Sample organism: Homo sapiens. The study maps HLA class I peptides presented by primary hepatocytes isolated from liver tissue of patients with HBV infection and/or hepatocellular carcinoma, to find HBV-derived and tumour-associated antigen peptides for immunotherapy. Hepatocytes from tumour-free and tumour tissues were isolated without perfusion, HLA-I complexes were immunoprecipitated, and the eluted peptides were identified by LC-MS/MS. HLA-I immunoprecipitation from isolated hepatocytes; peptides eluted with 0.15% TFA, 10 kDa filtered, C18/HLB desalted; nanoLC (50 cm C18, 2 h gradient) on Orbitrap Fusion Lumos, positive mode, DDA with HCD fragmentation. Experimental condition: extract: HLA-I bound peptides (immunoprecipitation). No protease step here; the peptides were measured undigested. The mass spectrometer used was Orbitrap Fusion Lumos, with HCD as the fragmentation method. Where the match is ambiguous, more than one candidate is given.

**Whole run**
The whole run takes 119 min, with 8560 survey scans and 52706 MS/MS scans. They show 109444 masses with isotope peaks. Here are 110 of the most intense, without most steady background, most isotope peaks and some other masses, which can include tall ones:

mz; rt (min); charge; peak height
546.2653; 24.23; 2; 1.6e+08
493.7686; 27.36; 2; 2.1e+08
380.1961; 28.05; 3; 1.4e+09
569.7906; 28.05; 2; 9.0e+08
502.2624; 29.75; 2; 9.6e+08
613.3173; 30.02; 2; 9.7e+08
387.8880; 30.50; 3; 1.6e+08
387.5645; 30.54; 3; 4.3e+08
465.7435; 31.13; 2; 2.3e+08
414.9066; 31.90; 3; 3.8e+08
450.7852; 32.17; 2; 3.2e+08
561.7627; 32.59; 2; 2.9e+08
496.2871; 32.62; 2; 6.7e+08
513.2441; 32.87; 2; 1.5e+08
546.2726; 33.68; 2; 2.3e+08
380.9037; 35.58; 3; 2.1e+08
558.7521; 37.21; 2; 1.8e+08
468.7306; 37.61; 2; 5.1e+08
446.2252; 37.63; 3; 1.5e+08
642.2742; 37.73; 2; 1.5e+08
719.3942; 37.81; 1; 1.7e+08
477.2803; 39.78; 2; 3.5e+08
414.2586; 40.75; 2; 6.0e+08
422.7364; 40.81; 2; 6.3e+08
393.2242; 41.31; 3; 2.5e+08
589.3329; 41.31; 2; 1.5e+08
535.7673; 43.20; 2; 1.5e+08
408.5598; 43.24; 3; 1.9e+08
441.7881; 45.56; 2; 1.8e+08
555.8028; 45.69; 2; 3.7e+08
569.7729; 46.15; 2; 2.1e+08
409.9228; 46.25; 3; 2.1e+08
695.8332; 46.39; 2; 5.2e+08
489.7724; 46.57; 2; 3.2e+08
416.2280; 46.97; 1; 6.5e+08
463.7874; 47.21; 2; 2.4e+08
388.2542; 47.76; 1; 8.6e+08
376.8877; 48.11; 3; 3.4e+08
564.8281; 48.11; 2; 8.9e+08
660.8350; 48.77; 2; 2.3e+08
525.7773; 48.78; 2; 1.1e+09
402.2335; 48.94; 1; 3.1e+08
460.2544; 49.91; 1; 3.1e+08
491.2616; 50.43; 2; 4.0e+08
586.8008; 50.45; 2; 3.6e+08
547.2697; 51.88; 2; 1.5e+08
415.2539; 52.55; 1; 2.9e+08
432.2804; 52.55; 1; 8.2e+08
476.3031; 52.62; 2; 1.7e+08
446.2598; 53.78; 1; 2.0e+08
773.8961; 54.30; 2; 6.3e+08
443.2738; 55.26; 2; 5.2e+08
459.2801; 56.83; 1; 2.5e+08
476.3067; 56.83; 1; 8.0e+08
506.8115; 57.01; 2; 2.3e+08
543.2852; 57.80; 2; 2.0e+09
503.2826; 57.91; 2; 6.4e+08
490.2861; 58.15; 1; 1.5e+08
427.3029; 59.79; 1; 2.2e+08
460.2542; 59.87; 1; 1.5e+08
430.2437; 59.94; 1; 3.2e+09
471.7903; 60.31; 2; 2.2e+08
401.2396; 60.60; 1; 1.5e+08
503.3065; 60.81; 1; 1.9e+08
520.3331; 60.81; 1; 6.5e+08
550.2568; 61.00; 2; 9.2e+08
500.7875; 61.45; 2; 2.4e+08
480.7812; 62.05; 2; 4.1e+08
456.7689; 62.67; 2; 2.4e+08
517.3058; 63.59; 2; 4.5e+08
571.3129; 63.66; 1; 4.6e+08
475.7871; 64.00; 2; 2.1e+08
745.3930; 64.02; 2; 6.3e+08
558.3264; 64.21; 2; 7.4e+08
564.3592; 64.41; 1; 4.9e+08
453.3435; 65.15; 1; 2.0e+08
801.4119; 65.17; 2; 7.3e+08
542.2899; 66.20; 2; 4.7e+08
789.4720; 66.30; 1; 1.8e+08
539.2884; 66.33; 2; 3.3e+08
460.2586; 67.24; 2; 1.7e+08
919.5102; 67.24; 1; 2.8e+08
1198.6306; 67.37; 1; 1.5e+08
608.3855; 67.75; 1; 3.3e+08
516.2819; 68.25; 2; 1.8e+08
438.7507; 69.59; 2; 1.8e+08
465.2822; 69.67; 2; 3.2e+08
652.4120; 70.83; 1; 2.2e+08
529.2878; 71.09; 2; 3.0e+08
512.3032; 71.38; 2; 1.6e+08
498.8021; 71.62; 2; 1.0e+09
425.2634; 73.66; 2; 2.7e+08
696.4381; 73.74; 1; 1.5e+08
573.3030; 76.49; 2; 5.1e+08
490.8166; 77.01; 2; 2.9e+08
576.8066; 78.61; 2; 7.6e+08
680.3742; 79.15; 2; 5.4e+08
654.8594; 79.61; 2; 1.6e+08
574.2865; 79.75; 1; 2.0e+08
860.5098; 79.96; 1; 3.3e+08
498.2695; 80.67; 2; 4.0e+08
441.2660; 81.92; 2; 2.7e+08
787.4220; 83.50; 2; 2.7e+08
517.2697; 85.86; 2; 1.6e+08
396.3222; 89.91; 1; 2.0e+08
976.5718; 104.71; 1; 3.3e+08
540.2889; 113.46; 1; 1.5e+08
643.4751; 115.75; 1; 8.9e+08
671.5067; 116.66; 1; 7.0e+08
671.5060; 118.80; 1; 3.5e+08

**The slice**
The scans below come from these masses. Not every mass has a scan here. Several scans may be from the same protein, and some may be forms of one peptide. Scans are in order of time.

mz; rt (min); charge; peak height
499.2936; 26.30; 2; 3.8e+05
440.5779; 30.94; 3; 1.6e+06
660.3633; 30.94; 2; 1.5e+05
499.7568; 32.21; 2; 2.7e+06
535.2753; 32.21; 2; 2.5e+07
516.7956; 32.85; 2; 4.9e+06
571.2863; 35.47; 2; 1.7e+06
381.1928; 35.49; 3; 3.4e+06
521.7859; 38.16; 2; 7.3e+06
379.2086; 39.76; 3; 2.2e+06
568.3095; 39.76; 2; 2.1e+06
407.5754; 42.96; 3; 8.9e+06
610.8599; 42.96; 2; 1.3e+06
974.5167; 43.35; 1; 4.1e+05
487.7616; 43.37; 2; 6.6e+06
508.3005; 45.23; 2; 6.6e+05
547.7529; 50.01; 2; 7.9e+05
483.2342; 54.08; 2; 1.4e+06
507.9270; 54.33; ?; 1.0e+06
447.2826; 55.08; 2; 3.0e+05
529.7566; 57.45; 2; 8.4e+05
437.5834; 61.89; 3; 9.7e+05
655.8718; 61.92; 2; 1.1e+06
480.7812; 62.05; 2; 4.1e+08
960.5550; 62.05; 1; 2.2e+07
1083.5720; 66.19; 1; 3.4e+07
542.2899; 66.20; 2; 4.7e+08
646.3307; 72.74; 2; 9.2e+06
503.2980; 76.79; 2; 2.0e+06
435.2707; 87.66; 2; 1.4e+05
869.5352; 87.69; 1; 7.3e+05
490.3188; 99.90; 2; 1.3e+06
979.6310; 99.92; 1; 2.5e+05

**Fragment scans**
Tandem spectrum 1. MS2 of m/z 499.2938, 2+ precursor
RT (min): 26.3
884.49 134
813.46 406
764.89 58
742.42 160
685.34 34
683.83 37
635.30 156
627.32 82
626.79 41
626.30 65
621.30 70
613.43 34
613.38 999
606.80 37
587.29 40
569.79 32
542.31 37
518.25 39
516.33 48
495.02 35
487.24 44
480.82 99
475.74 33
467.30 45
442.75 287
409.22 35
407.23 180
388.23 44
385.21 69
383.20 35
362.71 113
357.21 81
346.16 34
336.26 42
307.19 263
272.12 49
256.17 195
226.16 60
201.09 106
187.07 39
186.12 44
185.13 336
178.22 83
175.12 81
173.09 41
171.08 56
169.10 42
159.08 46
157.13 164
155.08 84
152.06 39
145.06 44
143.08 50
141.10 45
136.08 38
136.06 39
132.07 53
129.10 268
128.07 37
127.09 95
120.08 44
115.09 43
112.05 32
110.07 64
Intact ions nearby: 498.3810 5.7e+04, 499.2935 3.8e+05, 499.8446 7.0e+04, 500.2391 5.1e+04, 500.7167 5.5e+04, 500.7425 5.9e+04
Peak labels: 175.12 = y1 +R | 388.23 = y3 +VN | 516.33 = y4 +K | 613.38 = y5 +P | 307.19 = y5(2+) | 742.42 = y6 +E | 813.46 = y7 +A | 407.23 = y7(2+) | 884.49 = y8 +A | 442.75 = y8(2+) | 185.13 = b2 +LA | 256.17 = b3 +A | 385.21 = b4 +E | 362.71 = y6-H2O(2+) | 157.13 = a2 | 357.21 = a4 | 115.09 = internal AA-CO | 143.08 = internal AA | 173.09 = internal AE-CO | 201.09 = internal AE | 226.16 = internal PK | 272.12 = internal AAE
Candidate sequences:
#1 LAAEPKVNR 0.99
From: Heterogeneous nuclear ribonucleoproteins C1/C2 (HNRNPC, P07910) (or a close relative)

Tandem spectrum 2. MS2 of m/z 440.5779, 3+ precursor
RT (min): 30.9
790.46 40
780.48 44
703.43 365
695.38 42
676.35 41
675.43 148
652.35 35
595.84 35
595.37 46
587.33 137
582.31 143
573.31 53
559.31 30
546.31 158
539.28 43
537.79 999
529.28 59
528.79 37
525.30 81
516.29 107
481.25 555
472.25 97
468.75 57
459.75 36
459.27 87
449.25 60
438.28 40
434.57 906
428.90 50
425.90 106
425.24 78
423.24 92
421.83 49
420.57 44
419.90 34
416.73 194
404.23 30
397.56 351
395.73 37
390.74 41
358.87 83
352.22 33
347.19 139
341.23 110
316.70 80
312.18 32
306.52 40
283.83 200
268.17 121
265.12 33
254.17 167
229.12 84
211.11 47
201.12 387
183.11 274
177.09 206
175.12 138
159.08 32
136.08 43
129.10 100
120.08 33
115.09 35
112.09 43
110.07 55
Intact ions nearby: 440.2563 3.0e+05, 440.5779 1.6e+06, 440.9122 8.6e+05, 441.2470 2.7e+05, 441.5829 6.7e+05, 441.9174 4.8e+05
Peak labels: 175.12 = y1 +R | 423.24 = y3 +FT | 347.19 = y6(2+) +GGR | 425.24 = y7(2+) +R | 546.31 = y9(2+) +LE | 595.84 = y10(2+) +V | 397.56 = y10(3+) | 229.12 = b2 +EV | 449.25 = b8(2+) | 573.31 = b10(2+) +FT | 676.35 = y6-NH3 | 416.73 = y7-NH3(2+) | 481.25 = y8-NH3(2+) | 537.79 = y9-NH3(2+) | 587.33 = y10-NH3(2+) | 211.11 = b2-H2O | 201.12 = a2 | 434.57 = precursor-H2O(3+) | 112.09 = imm R-NH3 | 120.08 = imm F
Candidate sequences:
#1 EVLERGGRFTR 0.99
From: Apoptotic chromatin condensation inducer in the nucleus (ACIN1, Q9UKV3)

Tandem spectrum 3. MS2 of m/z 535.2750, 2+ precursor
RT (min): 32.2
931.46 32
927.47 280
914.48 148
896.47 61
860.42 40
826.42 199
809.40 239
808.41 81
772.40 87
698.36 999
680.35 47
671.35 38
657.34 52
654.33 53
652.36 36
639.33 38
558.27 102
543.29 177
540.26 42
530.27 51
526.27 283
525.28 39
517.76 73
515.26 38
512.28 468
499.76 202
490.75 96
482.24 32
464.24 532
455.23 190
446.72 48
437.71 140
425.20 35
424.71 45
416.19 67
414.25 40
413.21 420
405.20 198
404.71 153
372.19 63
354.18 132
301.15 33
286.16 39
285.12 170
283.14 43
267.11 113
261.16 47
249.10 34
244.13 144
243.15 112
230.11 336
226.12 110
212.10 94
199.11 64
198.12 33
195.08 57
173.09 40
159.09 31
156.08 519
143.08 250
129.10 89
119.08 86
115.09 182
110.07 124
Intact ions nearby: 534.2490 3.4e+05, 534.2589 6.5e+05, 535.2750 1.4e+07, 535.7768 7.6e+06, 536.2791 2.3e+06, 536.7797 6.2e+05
Peak labels: 156.08 = y1 +H | 285.12 = y2 +E | 413.21 = y3 +K | 512.28 = y4 +V | 698.36 = y5 +W | 826.42 = y6 +Q | 927.47 = y7 +T | 464.24 = y7(2+) | 499.76 = y8(2+) +A | 143.08 = b2 +AA | 244.13 = b3 +T | 372.19 = b4 +Q | 558.27 = b5 +W | 657.34 = b6 +V | 914.48 = b8 +KE | 267.11 = y2-H2O | 680.35 = y5-H2O | 808.41 = y6-H2O | 809.40 = y6-NH3 | 404.71 = y6-H2O(2+) | 405.20 = y6-NH3(2+) | 455.23 = y7-H2O(2+) | 490.75 = y8-H2O(2+) | 226.12 = b3-H2O | 354.18 = b4-H2O | 540.26 = b5-H2O | 639.33 = b6-H2O | 896.47 = b8-H2O | 115.09 = a2 | 530.27 = a5 | 526.27 = precursor-H2O(2+) | 173.09 = internal AT | 212.10 = internal TQ-H2O | 230.11 = internal TQ | 283.14 = internal ATQ-H2O | 286.16 = internal WV | 301.15 = internal ATQ | 414.25 = internal WVK | 416.19 = internal TQW | 515.26 = internal TQWV | 543.29 = internal WVKE | 110.07 = imm H | 159.09 = imm W
Candidate sequences:
#1 AATQWVKEH 0.99
From: 17-beta-hydroxysteroid dehydrogenase type 6 (HSD17B6, O14756)

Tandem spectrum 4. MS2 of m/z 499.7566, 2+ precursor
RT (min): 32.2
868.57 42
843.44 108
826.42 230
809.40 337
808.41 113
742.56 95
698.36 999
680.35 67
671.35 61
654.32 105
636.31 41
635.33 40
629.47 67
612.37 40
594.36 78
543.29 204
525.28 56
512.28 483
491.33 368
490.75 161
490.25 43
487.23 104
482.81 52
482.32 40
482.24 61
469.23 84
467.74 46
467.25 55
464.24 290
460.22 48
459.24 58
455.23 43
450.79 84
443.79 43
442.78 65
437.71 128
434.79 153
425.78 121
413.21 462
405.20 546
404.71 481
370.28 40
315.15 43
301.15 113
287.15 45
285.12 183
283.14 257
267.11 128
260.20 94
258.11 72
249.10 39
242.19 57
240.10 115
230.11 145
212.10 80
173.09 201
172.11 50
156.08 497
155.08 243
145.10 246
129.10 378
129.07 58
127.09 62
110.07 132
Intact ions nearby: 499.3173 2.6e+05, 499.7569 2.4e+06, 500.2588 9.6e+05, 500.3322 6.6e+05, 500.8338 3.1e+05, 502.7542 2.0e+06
Compared with scan 3, the neutral mass is about 71.04 Da lighter. Shared peaks include that scan's y1, y2, y3, y4, y5, y6 and y7(2+). Moved by the same mass: scan 3's b3 to 173.09 (b2 here), b4 to 301.15 (b3 here), b5 to 487.23 (b4 here), b8 to 843.44 (b7 here).
Peak labels: 156.08 = y1 +H | 285.12 = y2 +E | 413.21 = y3 +K | 512.28 = y4 +V | 698.36 = y5 +W | 826.42 = y6 +Q | 464.24 = y7(2+) +T | 173.09 = b2 +AT | 301.15 = b3 +Q | 487.23 = b4 +W | 843.44 = b7 +VKE | 267.11 = y2-H2O | 680.35 = y5-H2O | 808.41 = y6-H2O | 809.40 = y6-NH3 | 404.71 = y6-H2O(2+) | 405.20 = y6-NH3(2+) | 455.23 = y7-H2O(2+) | 155.08 = b2-H2O | 283.14 = b3-H2O | 145.10 = a2 | 459.24 = a4 | 490.75 = precursor-H2O(2+) | 212.10 = internal TQ-H2O | 230.11 = internal TQ | 287.15 = internal QW-CO | 315.15 = internal QW | 543.29 = internal WVKE | 110.07 = imm H
Candidate sequences:
#1 ATQWVKEH 0.99
From: 17-beta-hydroxysteroid dehydrogenase type 6 (HSD17B6, O14756)

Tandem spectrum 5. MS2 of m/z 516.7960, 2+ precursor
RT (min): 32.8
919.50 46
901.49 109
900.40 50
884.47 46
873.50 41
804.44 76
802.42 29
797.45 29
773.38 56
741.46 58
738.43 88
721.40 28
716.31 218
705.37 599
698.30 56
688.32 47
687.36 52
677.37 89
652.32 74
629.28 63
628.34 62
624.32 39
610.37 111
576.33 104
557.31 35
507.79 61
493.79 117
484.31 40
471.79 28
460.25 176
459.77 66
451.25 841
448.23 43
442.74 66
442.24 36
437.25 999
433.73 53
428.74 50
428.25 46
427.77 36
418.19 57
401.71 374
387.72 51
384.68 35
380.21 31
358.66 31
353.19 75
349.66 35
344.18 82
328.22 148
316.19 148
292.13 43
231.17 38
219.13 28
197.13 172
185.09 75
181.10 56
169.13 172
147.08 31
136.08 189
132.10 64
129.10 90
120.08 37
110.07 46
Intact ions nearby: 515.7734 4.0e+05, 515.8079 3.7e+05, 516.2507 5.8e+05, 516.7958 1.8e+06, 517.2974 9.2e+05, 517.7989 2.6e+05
Peak labels: 132.10 = y1 +I | 231.17 = y2 +V | 328.22 = y3 +P | 741.46 = y6 +RKE | 292.13 = b2 +YQ | 448.23 = b3 +R | 576.33 = b4 +K | 705.37 = b5 +E | 353.19 = b5(2+) | 802.42 = b6 +P | 401.71 = b6(2+) | 901.49 = b7 +V | 451.25 = b7(2+) | 687.36 = b5-H2O | 344.18 = b5-H2O(2+) | 884.47 = b7-NH3 | 442.24 = b7-H2O(2+) | 442.74 = b7-NH3(2+) | 677.37 = a5 | 873.50 = a7 | 507.79 = precursor-H2O(2+) | 169.13 = internal PV-CO | 197.13 = internal PV | 136.08 = imm Y
Candidate sequences:
#1 YQRKEPVI 0.99
From: P2X purinoceptor 7 (P2RX7, Q99572)

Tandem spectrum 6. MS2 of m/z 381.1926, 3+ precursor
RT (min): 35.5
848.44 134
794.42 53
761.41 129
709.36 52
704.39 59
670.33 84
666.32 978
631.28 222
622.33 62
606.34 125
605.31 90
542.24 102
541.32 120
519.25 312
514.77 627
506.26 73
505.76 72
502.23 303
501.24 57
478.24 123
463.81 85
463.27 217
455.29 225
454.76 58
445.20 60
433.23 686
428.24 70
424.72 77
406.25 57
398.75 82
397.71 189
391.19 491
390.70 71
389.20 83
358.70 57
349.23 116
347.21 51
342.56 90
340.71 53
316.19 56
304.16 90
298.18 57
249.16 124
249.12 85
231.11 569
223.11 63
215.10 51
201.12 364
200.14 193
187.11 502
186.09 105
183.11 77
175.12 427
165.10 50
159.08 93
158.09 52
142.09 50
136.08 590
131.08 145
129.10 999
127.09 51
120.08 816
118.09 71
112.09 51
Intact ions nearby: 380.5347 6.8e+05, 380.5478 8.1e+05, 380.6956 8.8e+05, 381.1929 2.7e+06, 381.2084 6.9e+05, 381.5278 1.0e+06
Peak labels: 175.12 = y1 +R | 304.16 = y2 +E | 391.19 = y3 +S | 519.25 = y4 +Q | 666.32 = y5 +F | 794.42 = y6 +K | 397.71 = y6(2+) | 433.23 = y7(2+) +A | 158.09 = y1-NH3 | 501.24 = y4-H2O | 502.23 = y4-NH3 | 389.20 = y6-NH3(2+) | 424.72 = y7-NH3(2+) | 605.31 = b5-H2O | 249.12 = a2 | 347.21 = internal FAK | 112.09 = imm R-NH3 | 120.08 = imm F
Candidate sequences:
#1 EFAKFQSER 0.99
From: Integrin beta-5 (ITGB5, P18084)

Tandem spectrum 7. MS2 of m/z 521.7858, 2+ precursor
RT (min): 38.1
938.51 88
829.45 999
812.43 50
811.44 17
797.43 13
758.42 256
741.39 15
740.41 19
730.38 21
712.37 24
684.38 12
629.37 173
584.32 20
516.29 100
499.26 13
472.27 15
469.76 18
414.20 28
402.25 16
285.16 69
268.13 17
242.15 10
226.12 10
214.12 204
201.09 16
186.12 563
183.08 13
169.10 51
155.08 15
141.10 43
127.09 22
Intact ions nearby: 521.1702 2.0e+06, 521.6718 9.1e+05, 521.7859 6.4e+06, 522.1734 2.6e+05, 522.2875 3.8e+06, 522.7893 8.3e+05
Peak labels: 402.25 = y3 +RQV | 516.29 = y4 +N | 629.37 = y5 +I | 758.42 = y6 +E | 829.45 = y7 +A | 214.12 = b2 +NV | 285.16 = b3 +A | 414.20 = b4 +E | 797.43 = b7 +INR | 499.26 = y4-NH3 | 740.41 = y6-H2O | 741.39 = y6-NH3 | 811.44 = y7-H2O | 812.43 = y7-NH3 | 268.13 = b3-NH3 | 186.12 = a2 | 183.08 = internal AE-H2O | 201.09 = internal AE
Candidate sequences:
#1 NVAEINRQV 0.99
From: Peroxisomal ATPase PEX1 (PEX1, O43933)

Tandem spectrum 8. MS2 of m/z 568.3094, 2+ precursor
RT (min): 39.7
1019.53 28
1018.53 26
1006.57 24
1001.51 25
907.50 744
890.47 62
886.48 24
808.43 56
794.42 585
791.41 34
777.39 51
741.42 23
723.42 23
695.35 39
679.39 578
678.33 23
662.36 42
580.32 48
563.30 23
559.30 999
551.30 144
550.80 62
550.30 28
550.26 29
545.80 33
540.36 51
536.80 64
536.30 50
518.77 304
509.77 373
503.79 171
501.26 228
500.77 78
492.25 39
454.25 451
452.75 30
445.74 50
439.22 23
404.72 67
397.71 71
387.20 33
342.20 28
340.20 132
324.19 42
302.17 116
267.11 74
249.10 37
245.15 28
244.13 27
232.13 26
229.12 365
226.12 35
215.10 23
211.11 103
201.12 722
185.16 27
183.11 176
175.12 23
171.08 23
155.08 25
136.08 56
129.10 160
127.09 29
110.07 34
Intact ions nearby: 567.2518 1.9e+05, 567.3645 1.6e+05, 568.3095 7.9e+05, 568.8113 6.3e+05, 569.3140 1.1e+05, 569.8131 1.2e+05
Peak labels: 232.13 = y2 +NV | 551.30 = y4 +RY | 679.39 = y5 +K | 340.20 = y5(2+) | 794.42 = y6 +D | 397.71 = y6(2+) | 907.50 = y7 +L | 454.25 = y7(2+) | 1006.57 = y8 +V | 503.79 = y8(2+) | 229.12 = b2 +EV | 342.20 = b3 +L | 741.42 = b6 +DKR | 452.75 = b7(2+) +Y | 1018.53 = b8 +N | 509.77 = b8(2+) | 215.10 = y2-NH3 | 662.36 = y5-NH3 | 777.39 = y6-NH3 | 890.47 = y7-NH3 | 445.74 = y7-NH3(2+) | 211.11 = b2-H2O | 324.19 = b3-H2O | 439.22 = b4-H2O | 723.42 = b6-H2O | 886.48 = b7-H2O | 1001.51 = b8-NH3 | 500.77 = b8-H2O(2+) | 501.26 = b8-NH3(2+) | 201.12 = a2 | 559.30 = precursor-H2O(2+) | 244.13 = internal DK | 563.30 = internal DKRY | 136.08 = imm Y | 1019.53 = b8 M+1
Candidate sequences:
#1 EVLDKRYNV 0.99
From: Serine/threonine-protein kinase PRP4 homolog (PRP4K, Q13523)

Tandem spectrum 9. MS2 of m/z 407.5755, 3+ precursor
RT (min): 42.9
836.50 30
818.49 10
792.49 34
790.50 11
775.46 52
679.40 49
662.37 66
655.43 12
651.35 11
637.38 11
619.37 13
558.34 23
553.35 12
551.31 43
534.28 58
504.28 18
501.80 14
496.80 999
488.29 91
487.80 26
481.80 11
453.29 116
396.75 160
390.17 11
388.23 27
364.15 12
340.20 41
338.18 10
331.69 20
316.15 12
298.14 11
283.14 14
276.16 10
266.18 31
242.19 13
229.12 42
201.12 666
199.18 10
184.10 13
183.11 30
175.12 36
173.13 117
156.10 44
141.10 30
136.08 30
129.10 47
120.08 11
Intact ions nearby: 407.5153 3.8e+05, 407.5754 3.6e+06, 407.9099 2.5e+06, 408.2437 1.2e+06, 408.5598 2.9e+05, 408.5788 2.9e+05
Peak labels: 175.12 = y1 +R | 338.18 = y2 +Y | 551.31 = y4 +GR | 276.16 = y4(2+) | 679.40 = y5 +K | 340.20 = y5(2+) | 792.49 = y6 +I | 396.75 = y6(2+) | 453.29 = y7(2+) +I | 496.80 = y8(2+) +S | 553.35 = y9(2+) +I | 229.12 = b2 +DI | 316.15 = b3 +S | 534.28 = y4-NH3 | 662.37 = y5-NH3 | 331.69 = y5-NH3(2+) | 775.46 = y6-NH3 | 388.23 = y6-NH3(2+) | 487.80 = y8-H2O(2+) | 488.29 = y8-NH3(2+) | 298.14 = b3-H2O | 201.12 = a2 | 242.19 = internal IK | 136.08 = imm Y
Candidate sequences:
#1 DISIIKGRYR 0.99
From: Peroxisomal ATPase PEX1 (PEX1, O43933)

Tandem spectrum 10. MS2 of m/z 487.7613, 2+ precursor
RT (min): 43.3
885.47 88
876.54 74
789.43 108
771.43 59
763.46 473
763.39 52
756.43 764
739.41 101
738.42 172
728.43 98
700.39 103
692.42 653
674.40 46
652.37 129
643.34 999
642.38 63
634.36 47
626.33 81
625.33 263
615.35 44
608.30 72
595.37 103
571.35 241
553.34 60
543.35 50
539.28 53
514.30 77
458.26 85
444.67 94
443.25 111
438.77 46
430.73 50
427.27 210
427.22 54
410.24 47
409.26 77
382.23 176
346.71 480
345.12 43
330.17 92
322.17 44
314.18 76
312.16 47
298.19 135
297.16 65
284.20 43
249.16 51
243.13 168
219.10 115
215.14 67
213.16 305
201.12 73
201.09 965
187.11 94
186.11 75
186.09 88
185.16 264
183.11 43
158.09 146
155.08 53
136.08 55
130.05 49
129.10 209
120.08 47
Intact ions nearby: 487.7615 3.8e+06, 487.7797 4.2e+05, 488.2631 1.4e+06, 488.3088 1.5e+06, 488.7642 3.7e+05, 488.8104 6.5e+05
Peak labels: 219.10 = y2 +EA | 789.43 = y7 | 186.09 = b2 +NA | 314.18 = b3 +K | 427.27 = b4 +L | 514.30 = b5 +S | 643.34 = b6 +E | 322.17 = b6(2+) | 756.43 = b7 +L | 885.47 = b8 +E | 201.09 = y2-H2O | 771.43 = y7-H2O | 297.16 = b3-NH3 | 409.26 = b4-H2O | 410.24 = b4-NH3 | 625.33 = b6-H2O | 738.42 = b7-H2O | 158.09 = a2 | 615.35 = a6 | 728.43 = a7 | 183.11 = internal LS-H2O | 201.12 = internal LS | 215.14 = internal EL-CO | 243.13 = internal EL | 312.16 = internal LSE-H2O | 330.17 = internal LSE | 443.25 = internal LSEL | 458.26 = internal KLSE
Candidate sequences:
#1 NAKLSELEA 0.99
From: Keratin, type II cytoskeletal 8 (KRT8, P05787) (or a close relative)

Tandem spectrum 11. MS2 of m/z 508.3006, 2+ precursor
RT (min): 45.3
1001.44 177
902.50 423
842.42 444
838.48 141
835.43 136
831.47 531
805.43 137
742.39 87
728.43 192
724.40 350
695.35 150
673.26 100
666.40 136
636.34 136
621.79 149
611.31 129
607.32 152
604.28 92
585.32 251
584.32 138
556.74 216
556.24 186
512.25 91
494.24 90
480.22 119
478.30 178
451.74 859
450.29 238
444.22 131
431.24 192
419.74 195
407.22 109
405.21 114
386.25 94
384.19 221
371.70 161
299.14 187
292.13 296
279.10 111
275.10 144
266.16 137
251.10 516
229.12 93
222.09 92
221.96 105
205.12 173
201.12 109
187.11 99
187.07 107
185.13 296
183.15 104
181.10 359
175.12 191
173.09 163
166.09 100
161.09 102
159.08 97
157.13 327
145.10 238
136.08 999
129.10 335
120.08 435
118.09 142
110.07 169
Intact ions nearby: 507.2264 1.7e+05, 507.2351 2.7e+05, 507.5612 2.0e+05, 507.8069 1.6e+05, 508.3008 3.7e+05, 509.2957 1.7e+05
Peak labels: 166.09 = y1 +F | 431.24 = y3 +HK | 831.47 = y7 | 185.13 = b2 +IA | 157.13 = a2 | 110.07 = imm H | 120.08 = imm F
Candidate sequences:
#1 IASTLVHKF 0.95
From: Poly(A) polymerase alpha (PAPOLA, P51003)

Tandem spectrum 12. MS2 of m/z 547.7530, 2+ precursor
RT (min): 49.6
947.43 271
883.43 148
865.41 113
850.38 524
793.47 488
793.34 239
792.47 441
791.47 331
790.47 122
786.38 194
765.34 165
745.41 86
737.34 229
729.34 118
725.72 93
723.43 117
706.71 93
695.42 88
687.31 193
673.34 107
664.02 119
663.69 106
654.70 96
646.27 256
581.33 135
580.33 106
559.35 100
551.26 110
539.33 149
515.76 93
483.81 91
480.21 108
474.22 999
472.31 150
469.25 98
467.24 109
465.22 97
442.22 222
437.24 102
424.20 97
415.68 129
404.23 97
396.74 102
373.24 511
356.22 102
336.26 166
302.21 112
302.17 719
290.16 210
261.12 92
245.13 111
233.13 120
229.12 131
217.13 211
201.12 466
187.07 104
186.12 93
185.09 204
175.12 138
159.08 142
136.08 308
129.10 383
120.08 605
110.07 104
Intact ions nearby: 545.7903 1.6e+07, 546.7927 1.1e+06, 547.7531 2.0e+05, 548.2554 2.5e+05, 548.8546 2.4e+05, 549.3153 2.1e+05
Peak labels: 302.17 = y3 +PSV | 687.31 = y6 +M[Oxidation]TH | 850.38 = y7 +Y | 947.43 = y8 +P | 474.22 = y8(2+) | 245.13 = b2 +FP | 793.34 = b6 | 786.38 = y7-CH4SO | 883.43 = y8-CH4SO | 442.22 = y8-CH4SO(2+) | 465.22 = y8-H2O(2+) | 729.34 = b6-CH4SO | 480.21 = b8-H2O(2+) | 217.13 = a2 | 765.34 = a6 | 515.76 = precursor-CH4SO(2+) | 646.27 = internal PYM[Oxidation]TH | 110.07 = imm H | 120.08 = imm F | 136.08 = imm Y
Candidate sequences:
#1 FPYM[Oxidation]THPSV 0.99
From: Ataxin-2 (ATXN2, Q99700)

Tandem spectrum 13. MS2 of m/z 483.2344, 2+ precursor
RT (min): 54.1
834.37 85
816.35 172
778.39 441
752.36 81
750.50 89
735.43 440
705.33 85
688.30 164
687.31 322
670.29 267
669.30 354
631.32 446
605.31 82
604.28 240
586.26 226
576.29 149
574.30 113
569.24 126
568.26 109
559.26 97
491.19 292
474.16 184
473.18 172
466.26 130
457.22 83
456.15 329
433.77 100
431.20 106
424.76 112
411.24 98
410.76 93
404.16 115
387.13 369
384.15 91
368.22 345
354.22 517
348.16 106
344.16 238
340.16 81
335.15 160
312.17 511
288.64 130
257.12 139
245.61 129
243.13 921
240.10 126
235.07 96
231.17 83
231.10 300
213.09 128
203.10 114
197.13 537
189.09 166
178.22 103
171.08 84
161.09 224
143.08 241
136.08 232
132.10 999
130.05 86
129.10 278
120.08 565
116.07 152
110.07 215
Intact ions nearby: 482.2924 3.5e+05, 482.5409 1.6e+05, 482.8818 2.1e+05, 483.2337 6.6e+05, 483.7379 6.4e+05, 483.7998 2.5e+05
Peak labels: 132.10 = y1 +I | 257.12 = b2 +QQ | 404.16 = b3 +M[Oxidation] | 491.19 = b4 +S | 604.28 = b5 +L | 705.33 = b6 +T | 834.37 = b7 +E | 243.13 = y2-H2O | 240.10 = b2-NH3 | 340.16 = b3-CH4SO | 387.13 = b3-NH3 | 473.18 = b4-H2O | 474.16 = b4-NH3 | 586.26 = b5-H2O | 687.31 = b6-H2O | 688.30 = b6-NH3 | 816.35 = b7-H2O | 576.29 = a5 | 348.16 = internal M[Oxidation]SL
Candidate sequences:
#1 QQM[Oxidation]SLTEI 0.99
From: Rapamycin-insensitive companion of mTOR (RICTOR, Q6R327)
Likely also present: STFGYVHGV/2 at m/z 483.74, with 189.09 = b2 | 312.17 = y3 | 411.24 = y4 | 574.30 = y5 | 631.32 = y6 | 778.39 = y7

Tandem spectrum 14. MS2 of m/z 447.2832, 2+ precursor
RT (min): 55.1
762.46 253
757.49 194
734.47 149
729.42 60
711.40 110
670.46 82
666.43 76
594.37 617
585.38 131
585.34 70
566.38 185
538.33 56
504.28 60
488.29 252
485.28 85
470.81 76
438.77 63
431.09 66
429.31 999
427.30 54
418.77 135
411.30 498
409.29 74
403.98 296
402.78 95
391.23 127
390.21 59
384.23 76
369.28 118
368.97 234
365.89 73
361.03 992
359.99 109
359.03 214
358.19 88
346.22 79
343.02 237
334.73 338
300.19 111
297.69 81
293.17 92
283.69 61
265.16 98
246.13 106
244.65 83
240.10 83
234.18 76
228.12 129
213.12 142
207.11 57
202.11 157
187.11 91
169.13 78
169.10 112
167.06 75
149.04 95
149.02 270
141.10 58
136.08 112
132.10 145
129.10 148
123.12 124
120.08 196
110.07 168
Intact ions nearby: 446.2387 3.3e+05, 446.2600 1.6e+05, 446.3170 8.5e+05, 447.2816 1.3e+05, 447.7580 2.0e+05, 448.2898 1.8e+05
Peak labels: 132.10 = y1 +L | 300.19 = y3 +PA | 666.43 = y6 +RPL | 384.23 = b3 +VQR | 594.37 = b5 +PL | 297.69 = b5(2+) | 346.22 = b6(2+) +P | 762.46 = b7 +A | 566.38 = a5 | 734.47 = a7 | 438.77 = precursor-NH3(2+)
Candidate sequences:
#1 VQRPLPAL 0.80
From: Zinc finger protein 839 (ZNF839, A8K0R7), if the peptide is right

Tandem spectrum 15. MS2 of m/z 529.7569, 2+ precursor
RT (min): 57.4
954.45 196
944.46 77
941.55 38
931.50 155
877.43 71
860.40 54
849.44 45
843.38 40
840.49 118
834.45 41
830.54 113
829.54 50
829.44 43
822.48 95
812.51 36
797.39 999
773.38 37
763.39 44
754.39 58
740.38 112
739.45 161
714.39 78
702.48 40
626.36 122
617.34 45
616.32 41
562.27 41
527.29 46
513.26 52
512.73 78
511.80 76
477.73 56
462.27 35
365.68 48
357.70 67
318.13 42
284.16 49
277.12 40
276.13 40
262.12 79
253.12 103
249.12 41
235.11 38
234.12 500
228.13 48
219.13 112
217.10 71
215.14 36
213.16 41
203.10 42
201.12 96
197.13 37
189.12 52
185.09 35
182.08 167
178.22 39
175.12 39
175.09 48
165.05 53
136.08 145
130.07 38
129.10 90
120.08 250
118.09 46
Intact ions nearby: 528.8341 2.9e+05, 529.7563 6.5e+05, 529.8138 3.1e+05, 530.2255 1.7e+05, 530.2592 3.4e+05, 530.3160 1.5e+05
Peak labels: 182.08 = y1 +Y | 253.12 = y2 +A | 740.38 = y6 | 797.39 = y7 +G | 944.46 = y8 +F | 262.12 = b2 +NF | 562.27 = b5 +GSR | 877.43 = b8 +PFA | 235.11 = y2-H2O | 860.40 = b8-NH3 | 234.12 = a2 | 849.44 = a8 | 120.08 = imm F | 136.08 = imm Y
Candidate sequences:
#1 NFGSRPFAY 0.99
From: Probable E3 ubiquitin-protein ligase HECTD4 (HECTD4, Q9Y4D8)

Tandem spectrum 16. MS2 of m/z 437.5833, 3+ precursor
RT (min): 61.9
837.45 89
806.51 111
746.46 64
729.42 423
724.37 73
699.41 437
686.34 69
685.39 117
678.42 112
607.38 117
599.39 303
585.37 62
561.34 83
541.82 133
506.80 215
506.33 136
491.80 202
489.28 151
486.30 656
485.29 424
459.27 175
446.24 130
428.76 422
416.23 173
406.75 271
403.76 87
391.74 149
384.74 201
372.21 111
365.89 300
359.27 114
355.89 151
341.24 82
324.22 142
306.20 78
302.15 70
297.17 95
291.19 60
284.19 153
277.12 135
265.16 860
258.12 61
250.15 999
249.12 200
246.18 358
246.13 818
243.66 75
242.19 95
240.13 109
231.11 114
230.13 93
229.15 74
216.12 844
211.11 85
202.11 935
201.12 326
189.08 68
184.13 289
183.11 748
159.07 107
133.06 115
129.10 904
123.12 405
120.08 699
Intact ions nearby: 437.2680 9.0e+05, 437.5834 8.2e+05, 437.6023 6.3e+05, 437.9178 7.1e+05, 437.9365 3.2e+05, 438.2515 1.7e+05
Peak labels: 246.18 = y2 +KV | 359.27 = y3 +I | 506.33 = y4 +F | 607.38 = y5 +T | 678.42 = y6 +A | 806.51 = y7 +K | 403.76 = y7(2+) | 541.82 = y9(2+) +FE | 229.15 = y2-NH3 | 459.27 = y8-H2O(2+) | 211.11 = b2-H2O | 201.12 = a2 | 120.08 = imm F
Candidate sequences:
#1 EVFEKATFIKV 0.99
From: Nucleolin (NCL, P19338)

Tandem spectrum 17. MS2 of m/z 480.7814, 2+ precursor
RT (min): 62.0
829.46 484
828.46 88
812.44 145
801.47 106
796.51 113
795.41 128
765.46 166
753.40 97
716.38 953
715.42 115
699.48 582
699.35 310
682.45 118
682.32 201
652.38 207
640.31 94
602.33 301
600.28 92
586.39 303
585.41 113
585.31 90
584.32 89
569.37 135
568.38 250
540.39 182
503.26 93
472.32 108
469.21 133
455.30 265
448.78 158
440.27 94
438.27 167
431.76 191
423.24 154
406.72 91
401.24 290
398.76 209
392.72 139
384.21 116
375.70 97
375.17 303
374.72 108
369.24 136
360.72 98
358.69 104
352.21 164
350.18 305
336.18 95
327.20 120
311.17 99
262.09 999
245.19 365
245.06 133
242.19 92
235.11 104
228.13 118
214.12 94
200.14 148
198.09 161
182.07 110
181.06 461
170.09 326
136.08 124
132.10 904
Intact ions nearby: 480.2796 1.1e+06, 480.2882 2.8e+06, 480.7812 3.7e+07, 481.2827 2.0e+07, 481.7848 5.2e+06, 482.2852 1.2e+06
Peak labels: 132.10 = y1 +I | 245.19 = y2 +L | 586.39 = y5 +KVN | 699.48 = y6 +L | 262.09 = b2 +NM[Oxidation] | 375.17 = b3 +L | 503.26 = b4 +K | 602.33 = b5 +V | 716.38 = b6 +N | 358.69 = b6(2+) | 829.46 = b7 +L | 569.37 = y5-NH3 | 682.45 = y6-NH3 | 198.09 = b2-CH4SO | 245.06 = b2-NH3 | 311.17 = b3-CH4SO | 584.32 = b5-H2O | 585.31 = b5-NH3 | 652.38 = b6-CH4SO | 699.35 = b6-NH3 | 350.18 = b6-NH3(2+) | 765.46 = b7-CH4SO | 812.44 = b7-NH3 | 406.72 = b7-NH3(2+) | 801.47 = a7 | 448.78 = precursor-CH4SO(2+) | 200.14 = internal NL-CO | 214.12 = internal VN | 228.13 = internal NL | 242.19 = internal LK | 327.20 = internal VNL | 455.30 = internal LKVN
Candidate sequences:
#1 NM[Oxidation]LKVNLI 0.99
From: 17-beta-hydroxysteroid dehydrogenase type 6 (HSD17B6, O14756)

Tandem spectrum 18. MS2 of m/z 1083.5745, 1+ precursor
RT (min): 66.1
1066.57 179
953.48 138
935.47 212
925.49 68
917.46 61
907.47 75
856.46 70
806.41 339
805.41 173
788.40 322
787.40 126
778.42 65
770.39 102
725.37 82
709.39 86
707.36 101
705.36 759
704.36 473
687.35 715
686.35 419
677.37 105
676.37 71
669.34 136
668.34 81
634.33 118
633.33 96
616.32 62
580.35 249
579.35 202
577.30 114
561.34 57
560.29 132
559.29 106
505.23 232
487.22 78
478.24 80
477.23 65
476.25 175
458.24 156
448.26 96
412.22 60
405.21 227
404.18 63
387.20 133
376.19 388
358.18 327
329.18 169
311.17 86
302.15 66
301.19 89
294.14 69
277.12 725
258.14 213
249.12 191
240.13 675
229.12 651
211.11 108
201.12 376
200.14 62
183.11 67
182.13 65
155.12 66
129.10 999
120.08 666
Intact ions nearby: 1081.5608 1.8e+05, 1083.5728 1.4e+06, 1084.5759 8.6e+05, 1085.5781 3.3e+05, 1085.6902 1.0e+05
Peak labels: 579.35 = y5 | 229.12 = b2 +EV | 376.19 = b3 +F | 505.23 = b4 +E | 633.33 = b5 +K | 704.36 = b6 +A | 805.41 = b7 +T | 561.34 = y5-H2O | 487.22 = b4-H2O | 686.35 = b6-H2O | 787.40 = b7-H2O | 201.12 = a2 | 477.23 = a4 | 676.37 = a6 | 301.19 = internal KAT | 311.17 = internal EKA-H2O | 329.18 = internal EKA | 387.20 = internal FEK-H2O | 405.21 = internal FEK | 448.26 = internal KATF | 476.25 = internal FEKA | 120.08 = imm F
Candidate sequences:
#1 EVFEKATFI 0.99
From: Nucleolin (NCL, P19338)

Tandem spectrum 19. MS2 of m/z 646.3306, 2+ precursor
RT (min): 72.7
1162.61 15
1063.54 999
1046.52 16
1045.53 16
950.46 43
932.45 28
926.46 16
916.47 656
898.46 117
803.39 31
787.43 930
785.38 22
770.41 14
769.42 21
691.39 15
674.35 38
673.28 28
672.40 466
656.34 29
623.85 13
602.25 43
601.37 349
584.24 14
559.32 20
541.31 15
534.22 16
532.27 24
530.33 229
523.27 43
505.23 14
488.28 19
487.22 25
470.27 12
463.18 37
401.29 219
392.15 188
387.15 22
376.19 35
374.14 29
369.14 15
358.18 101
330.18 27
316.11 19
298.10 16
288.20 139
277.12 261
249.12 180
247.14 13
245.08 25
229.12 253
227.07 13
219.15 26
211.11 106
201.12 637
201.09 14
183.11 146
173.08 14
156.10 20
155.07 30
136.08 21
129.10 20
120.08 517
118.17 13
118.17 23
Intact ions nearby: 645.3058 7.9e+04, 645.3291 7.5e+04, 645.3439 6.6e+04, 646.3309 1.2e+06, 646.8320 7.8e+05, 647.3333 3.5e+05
Peak labels: 288.20 = y2 +RL | 401.29 = y3 +I | 530.33 = y4 +E | 601.37 = y5 +A | 672.40 = y6 +A | 787.43 = y7 +D | 916.47 = y8 +E | 1063.54 = y9 +F | 532.27 = y9(2+) | 1162.61 = y10 +V | 229.12 = b2 +EV | 376.19 = b3 +F | 505.23 = b4 +E | 769.42 = y7-H2O | 770.41 = y7-NH3 | 898.46 = y8-H2O | 1045.53 = y9-H2O | 1046.52 = y9-NH3 | 523.27 = y9-H2O(2+) | 211.11 = b2-H2O | 358.18 = b3-H2O | 487.22 = b4-H2O | 602.25 = b5-H2O | 673.28 = b6-H2O | 201.12 = a2 | 201.09 = internal AE | 219.15 = internal VF-CO | 227.07 = internal ED-H2O | 245.08 = internal ED | 247.14 = internal VF | 249.12 = internal FE-CO | 277.12 = internal FE | 298.10 = internal EDA-H2O | 316.11 = internal EDA | 374.14 = internal FED-H2O | 387.15 = internal EDAA | 392.15 = internal FED | 463.18 = internal FEDA | 470.27 = internal AEIR | 120.08 = imm F
Candidate sequences:
#1 EVFEDAAEIRL 0.99
From: Nucleolin (NCL, P19338)

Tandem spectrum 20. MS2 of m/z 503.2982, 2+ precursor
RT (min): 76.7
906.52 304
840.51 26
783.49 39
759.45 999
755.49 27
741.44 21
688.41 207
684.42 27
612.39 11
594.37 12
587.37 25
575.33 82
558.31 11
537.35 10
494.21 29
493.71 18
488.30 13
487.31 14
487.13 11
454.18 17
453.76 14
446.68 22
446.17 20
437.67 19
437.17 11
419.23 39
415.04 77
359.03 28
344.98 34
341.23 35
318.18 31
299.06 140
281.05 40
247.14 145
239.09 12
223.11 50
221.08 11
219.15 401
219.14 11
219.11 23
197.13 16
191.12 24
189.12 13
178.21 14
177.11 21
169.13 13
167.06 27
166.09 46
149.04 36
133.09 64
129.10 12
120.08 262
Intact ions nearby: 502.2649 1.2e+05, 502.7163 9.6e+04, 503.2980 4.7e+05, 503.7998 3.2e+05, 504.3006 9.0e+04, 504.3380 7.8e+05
Peak labels: 166.09 = y1 +F | 223.11 = y2 +G | 419.23 = y4 +PV | 575.33 = y5 +R | 688.41 = y6 +L | 759.45 = y7 +A | 906.52 = y8 +F | 453.76 = y8(2+) | 247.14 = b2 +VF | 318.18 = b3 +A | 587.37 = b5 +LR | 684.42 = b6 +P | 783.49 = b7 +V | 840.51 = b8 +G | 558.31 = y5-NH3 | 219.15 = a2 | 755.49 = a7 | 169.13 = internal PV-CO | 191.12 = internal FA-CO | 197.13 = internal PV | 219.11 = internal FA | 341.23 = internal ALR | 488.30 = internal FALR | 120.08 = imm F
Candidate sequences:
#1 VFALRPVGF 0.99
From: Integrin beta-5 (ITGB5, P18084)

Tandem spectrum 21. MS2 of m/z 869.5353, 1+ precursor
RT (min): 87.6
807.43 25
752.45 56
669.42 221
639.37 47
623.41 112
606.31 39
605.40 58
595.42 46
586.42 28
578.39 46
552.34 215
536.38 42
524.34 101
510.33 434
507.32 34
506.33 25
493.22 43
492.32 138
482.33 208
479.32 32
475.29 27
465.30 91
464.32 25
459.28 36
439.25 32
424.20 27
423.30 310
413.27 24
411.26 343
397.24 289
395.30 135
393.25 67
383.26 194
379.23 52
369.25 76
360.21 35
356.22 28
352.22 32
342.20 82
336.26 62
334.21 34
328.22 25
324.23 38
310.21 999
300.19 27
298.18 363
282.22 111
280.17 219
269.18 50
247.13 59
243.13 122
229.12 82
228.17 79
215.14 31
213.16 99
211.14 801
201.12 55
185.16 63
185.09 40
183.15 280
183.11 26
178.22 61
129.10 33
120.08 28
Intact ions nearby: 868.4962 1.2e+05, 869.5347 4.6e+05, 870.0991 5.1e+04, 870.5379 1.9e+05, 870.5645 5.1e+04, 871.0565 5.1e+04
Peak labels: 247.13 = y2 +EV | 360.21 = y3 +L | 459.28 = y4 +V | 669.42 = y6 +PL | 201.12 = b2 +LS | 298.18 = b3 +P | 411.26 = b4 +L | 510.33 = b5 +V | 623.41 = b6 +L | 752.45 = b7 +E | 229.12 = y2-H2O | 342.20 = y3-H2O | 393.25 = b4-H2O | 492.32 = b5-H2O | 605.40 = b6-H2O | 383.26 = a4 | 482.33 = a5 | 595.42 = a6 | 310.21 = internal PLV | 397.24 = internal SPLV | 423.30 = internal PLVL | 552.34 = internal PLVLE
Candidate sequences:
#1 LSPLVLEV 0.99
From: Keratin, type II cytoskeletal 8 (KRT8, P05787) (or a close relative)

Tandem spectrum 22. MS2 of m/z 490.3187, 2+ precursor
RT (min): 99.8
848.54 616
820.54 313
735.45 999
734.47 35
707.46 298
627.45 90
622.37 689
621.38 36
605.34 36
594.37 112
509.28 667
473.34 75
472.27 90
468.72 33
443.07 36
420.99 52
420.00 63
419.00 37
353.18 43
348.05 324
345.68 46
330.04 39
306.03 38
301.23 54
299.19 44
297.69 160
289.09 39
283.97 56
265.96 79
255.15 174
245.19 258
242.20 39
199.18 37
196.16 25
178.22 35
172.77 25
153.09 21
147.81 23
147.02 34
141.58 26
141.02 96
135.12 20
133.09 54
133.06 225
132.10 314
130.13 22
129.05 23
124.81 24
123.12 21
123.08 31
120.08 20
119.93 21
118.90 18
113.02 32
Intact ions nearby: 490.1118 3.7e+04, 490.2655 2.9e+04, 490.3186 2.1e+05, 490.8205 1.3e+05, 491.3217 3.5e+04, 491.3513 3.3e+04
Peak labels: 132.10 = y1 +L | 245.19 = y2 +L | 627.45 = y5 +RIL | 353.18 = b3 +[Gln->pyro-Glu]-QQI | 509.28 = b4 +R | 255.15 = b4(2+) | 622.37 = b5 +I | 735.45 = b6 +L | 848.54 = b7 +L | 605.34 = b5-NH3 | 594.37 = a5 | 707.46 = a6 | 820.54 = a7
Candidate sequences:
#1 [Gln->pyro-Glu]-QQIRILLL 0.90
From: Interferon-induced protein 44 (IFI44, Q8TCB0)

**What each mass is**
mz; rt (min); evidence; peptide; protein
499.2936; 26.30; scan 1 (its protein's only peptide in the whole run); LAAEPKVNR; HNRNPC (or a close relative) (rests on one peptide)
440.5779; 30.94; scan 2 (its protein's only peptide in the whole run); EVLERGGRFTR; ACIN1 (rests on one peptide)
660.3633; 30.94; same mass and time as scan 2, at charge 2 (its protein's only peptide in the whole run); EVLERGGRFTR; ACIN1 (rests on one peptide)
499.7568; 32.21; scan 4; ATQWVKEH; HSD17B6
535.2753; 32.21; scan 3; AATQWVKEH; HSD17B6
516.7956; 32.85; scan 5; YQRKEPVI; P2RX7
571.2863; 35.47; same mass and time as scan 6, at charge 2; EFAKFQSER; ITGB5
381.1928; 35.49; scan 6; EFAKFQSER; ITGB5
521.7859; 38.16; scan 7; NVAEINRQV; PEX1
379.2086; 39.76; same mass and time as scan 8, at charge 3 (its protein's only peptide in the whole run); EVLDKRYNV; PRP4K (rests on one peptide)
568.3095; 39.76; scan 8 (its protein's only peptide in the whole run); EVLDKRYNV; PRP4K (rests on one peptide)
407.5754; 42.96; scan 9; DISIIKGRYR; PEX1
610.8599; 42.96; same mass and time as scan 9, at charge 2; DISIIKGRYR; PEX1
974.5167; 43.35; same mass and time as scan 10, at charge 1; NAKLSELEA; KRT8 (or a close relative)
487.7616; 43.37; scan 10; NAKLSELEA; KRT8 (or a close relative)
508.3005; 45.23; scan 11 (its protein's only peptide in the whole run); IASTLVHKF; PAPOLA (rests on one peptide)
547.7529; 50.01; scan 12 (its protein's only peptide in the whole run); FPYM[Oxidation]THPSV; ATXN2 (rests on one peptide)
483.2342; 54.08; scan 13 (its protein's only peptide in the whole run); QQM[Oxidation]SLTEI; RICTOR (rests on one peptide)
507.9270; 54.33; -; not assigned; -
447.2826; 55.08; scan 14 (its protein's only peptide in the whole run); VQRPLPAL (uncertain); ZNF839, if the peptide is right (rests on one peptide)
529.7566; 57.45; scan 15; NFGSRPFAY; HECTD4
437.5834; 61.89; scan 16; EVFEKATFIKV; NCL
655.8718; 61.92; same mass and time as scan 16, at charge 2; EVFEKATFIKV; NCL
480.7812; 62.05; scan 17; NM[Oxidation]LKVNLI; HSD17B6
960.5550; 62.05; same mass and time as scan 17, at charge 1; NM[Oxidation]LKVNLI; HSD17B6
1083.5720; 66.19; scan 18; EVFEKATFI; NCL
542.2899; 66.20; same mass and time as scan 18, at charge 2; EVFEKATFI; NCL
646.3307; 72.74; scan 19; EVFEDAAEIRL; NCL
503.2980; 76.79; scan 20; VFALRPVGF; ITGB5
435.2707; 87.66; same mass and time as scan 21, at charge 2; LSPLVLEV; KRT8 (or a close relative)
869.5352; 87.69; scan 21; LSPLVLEV; KRT8 (or a close relative)
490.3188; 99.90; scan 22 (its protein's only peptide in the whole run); [Gln->pyro-Glu]-QQIRILLL; IFI44 (rests on one peptide)
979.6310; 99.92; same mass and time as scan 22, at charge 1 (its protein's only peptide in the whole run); [Gln->pyro-Glu]-QQIRILLL; IFI44 (rests on one peptide)

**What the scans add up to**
- Scans 3, 4 and 17: 3 peptides of 17-beta-hydroxysteroid dehydrogenase type 6 (HSD17B6, O14756). These scans cover residues 92-100 and 132-139 of its 317 residues.
- Scans 6 and 20: 2 peptides of Integrin beta-5 (ITGB5, P18084). These scans cover residues 441-449 and 753-761 of its 799 residues.
- Scans 7 and 9: 2 peptides of Peroxisomal ATPase PEX1 (PEX1, O43933). These scans cover residues 72-80 and 1199-1208 of its 1283 residues.
- Scans 10 and 21: 2 peptides of Keratin, type II cytoskeletal 8 (KRT8, P05787). These scans cover residues 73-80 and 350-358 of its 483 residues.
- Scans 16, 18 and 19: 3 peptides of Nucleolin (NCL, P19338). These scans cover residues 411-421 and 504-514 of its 710 residues.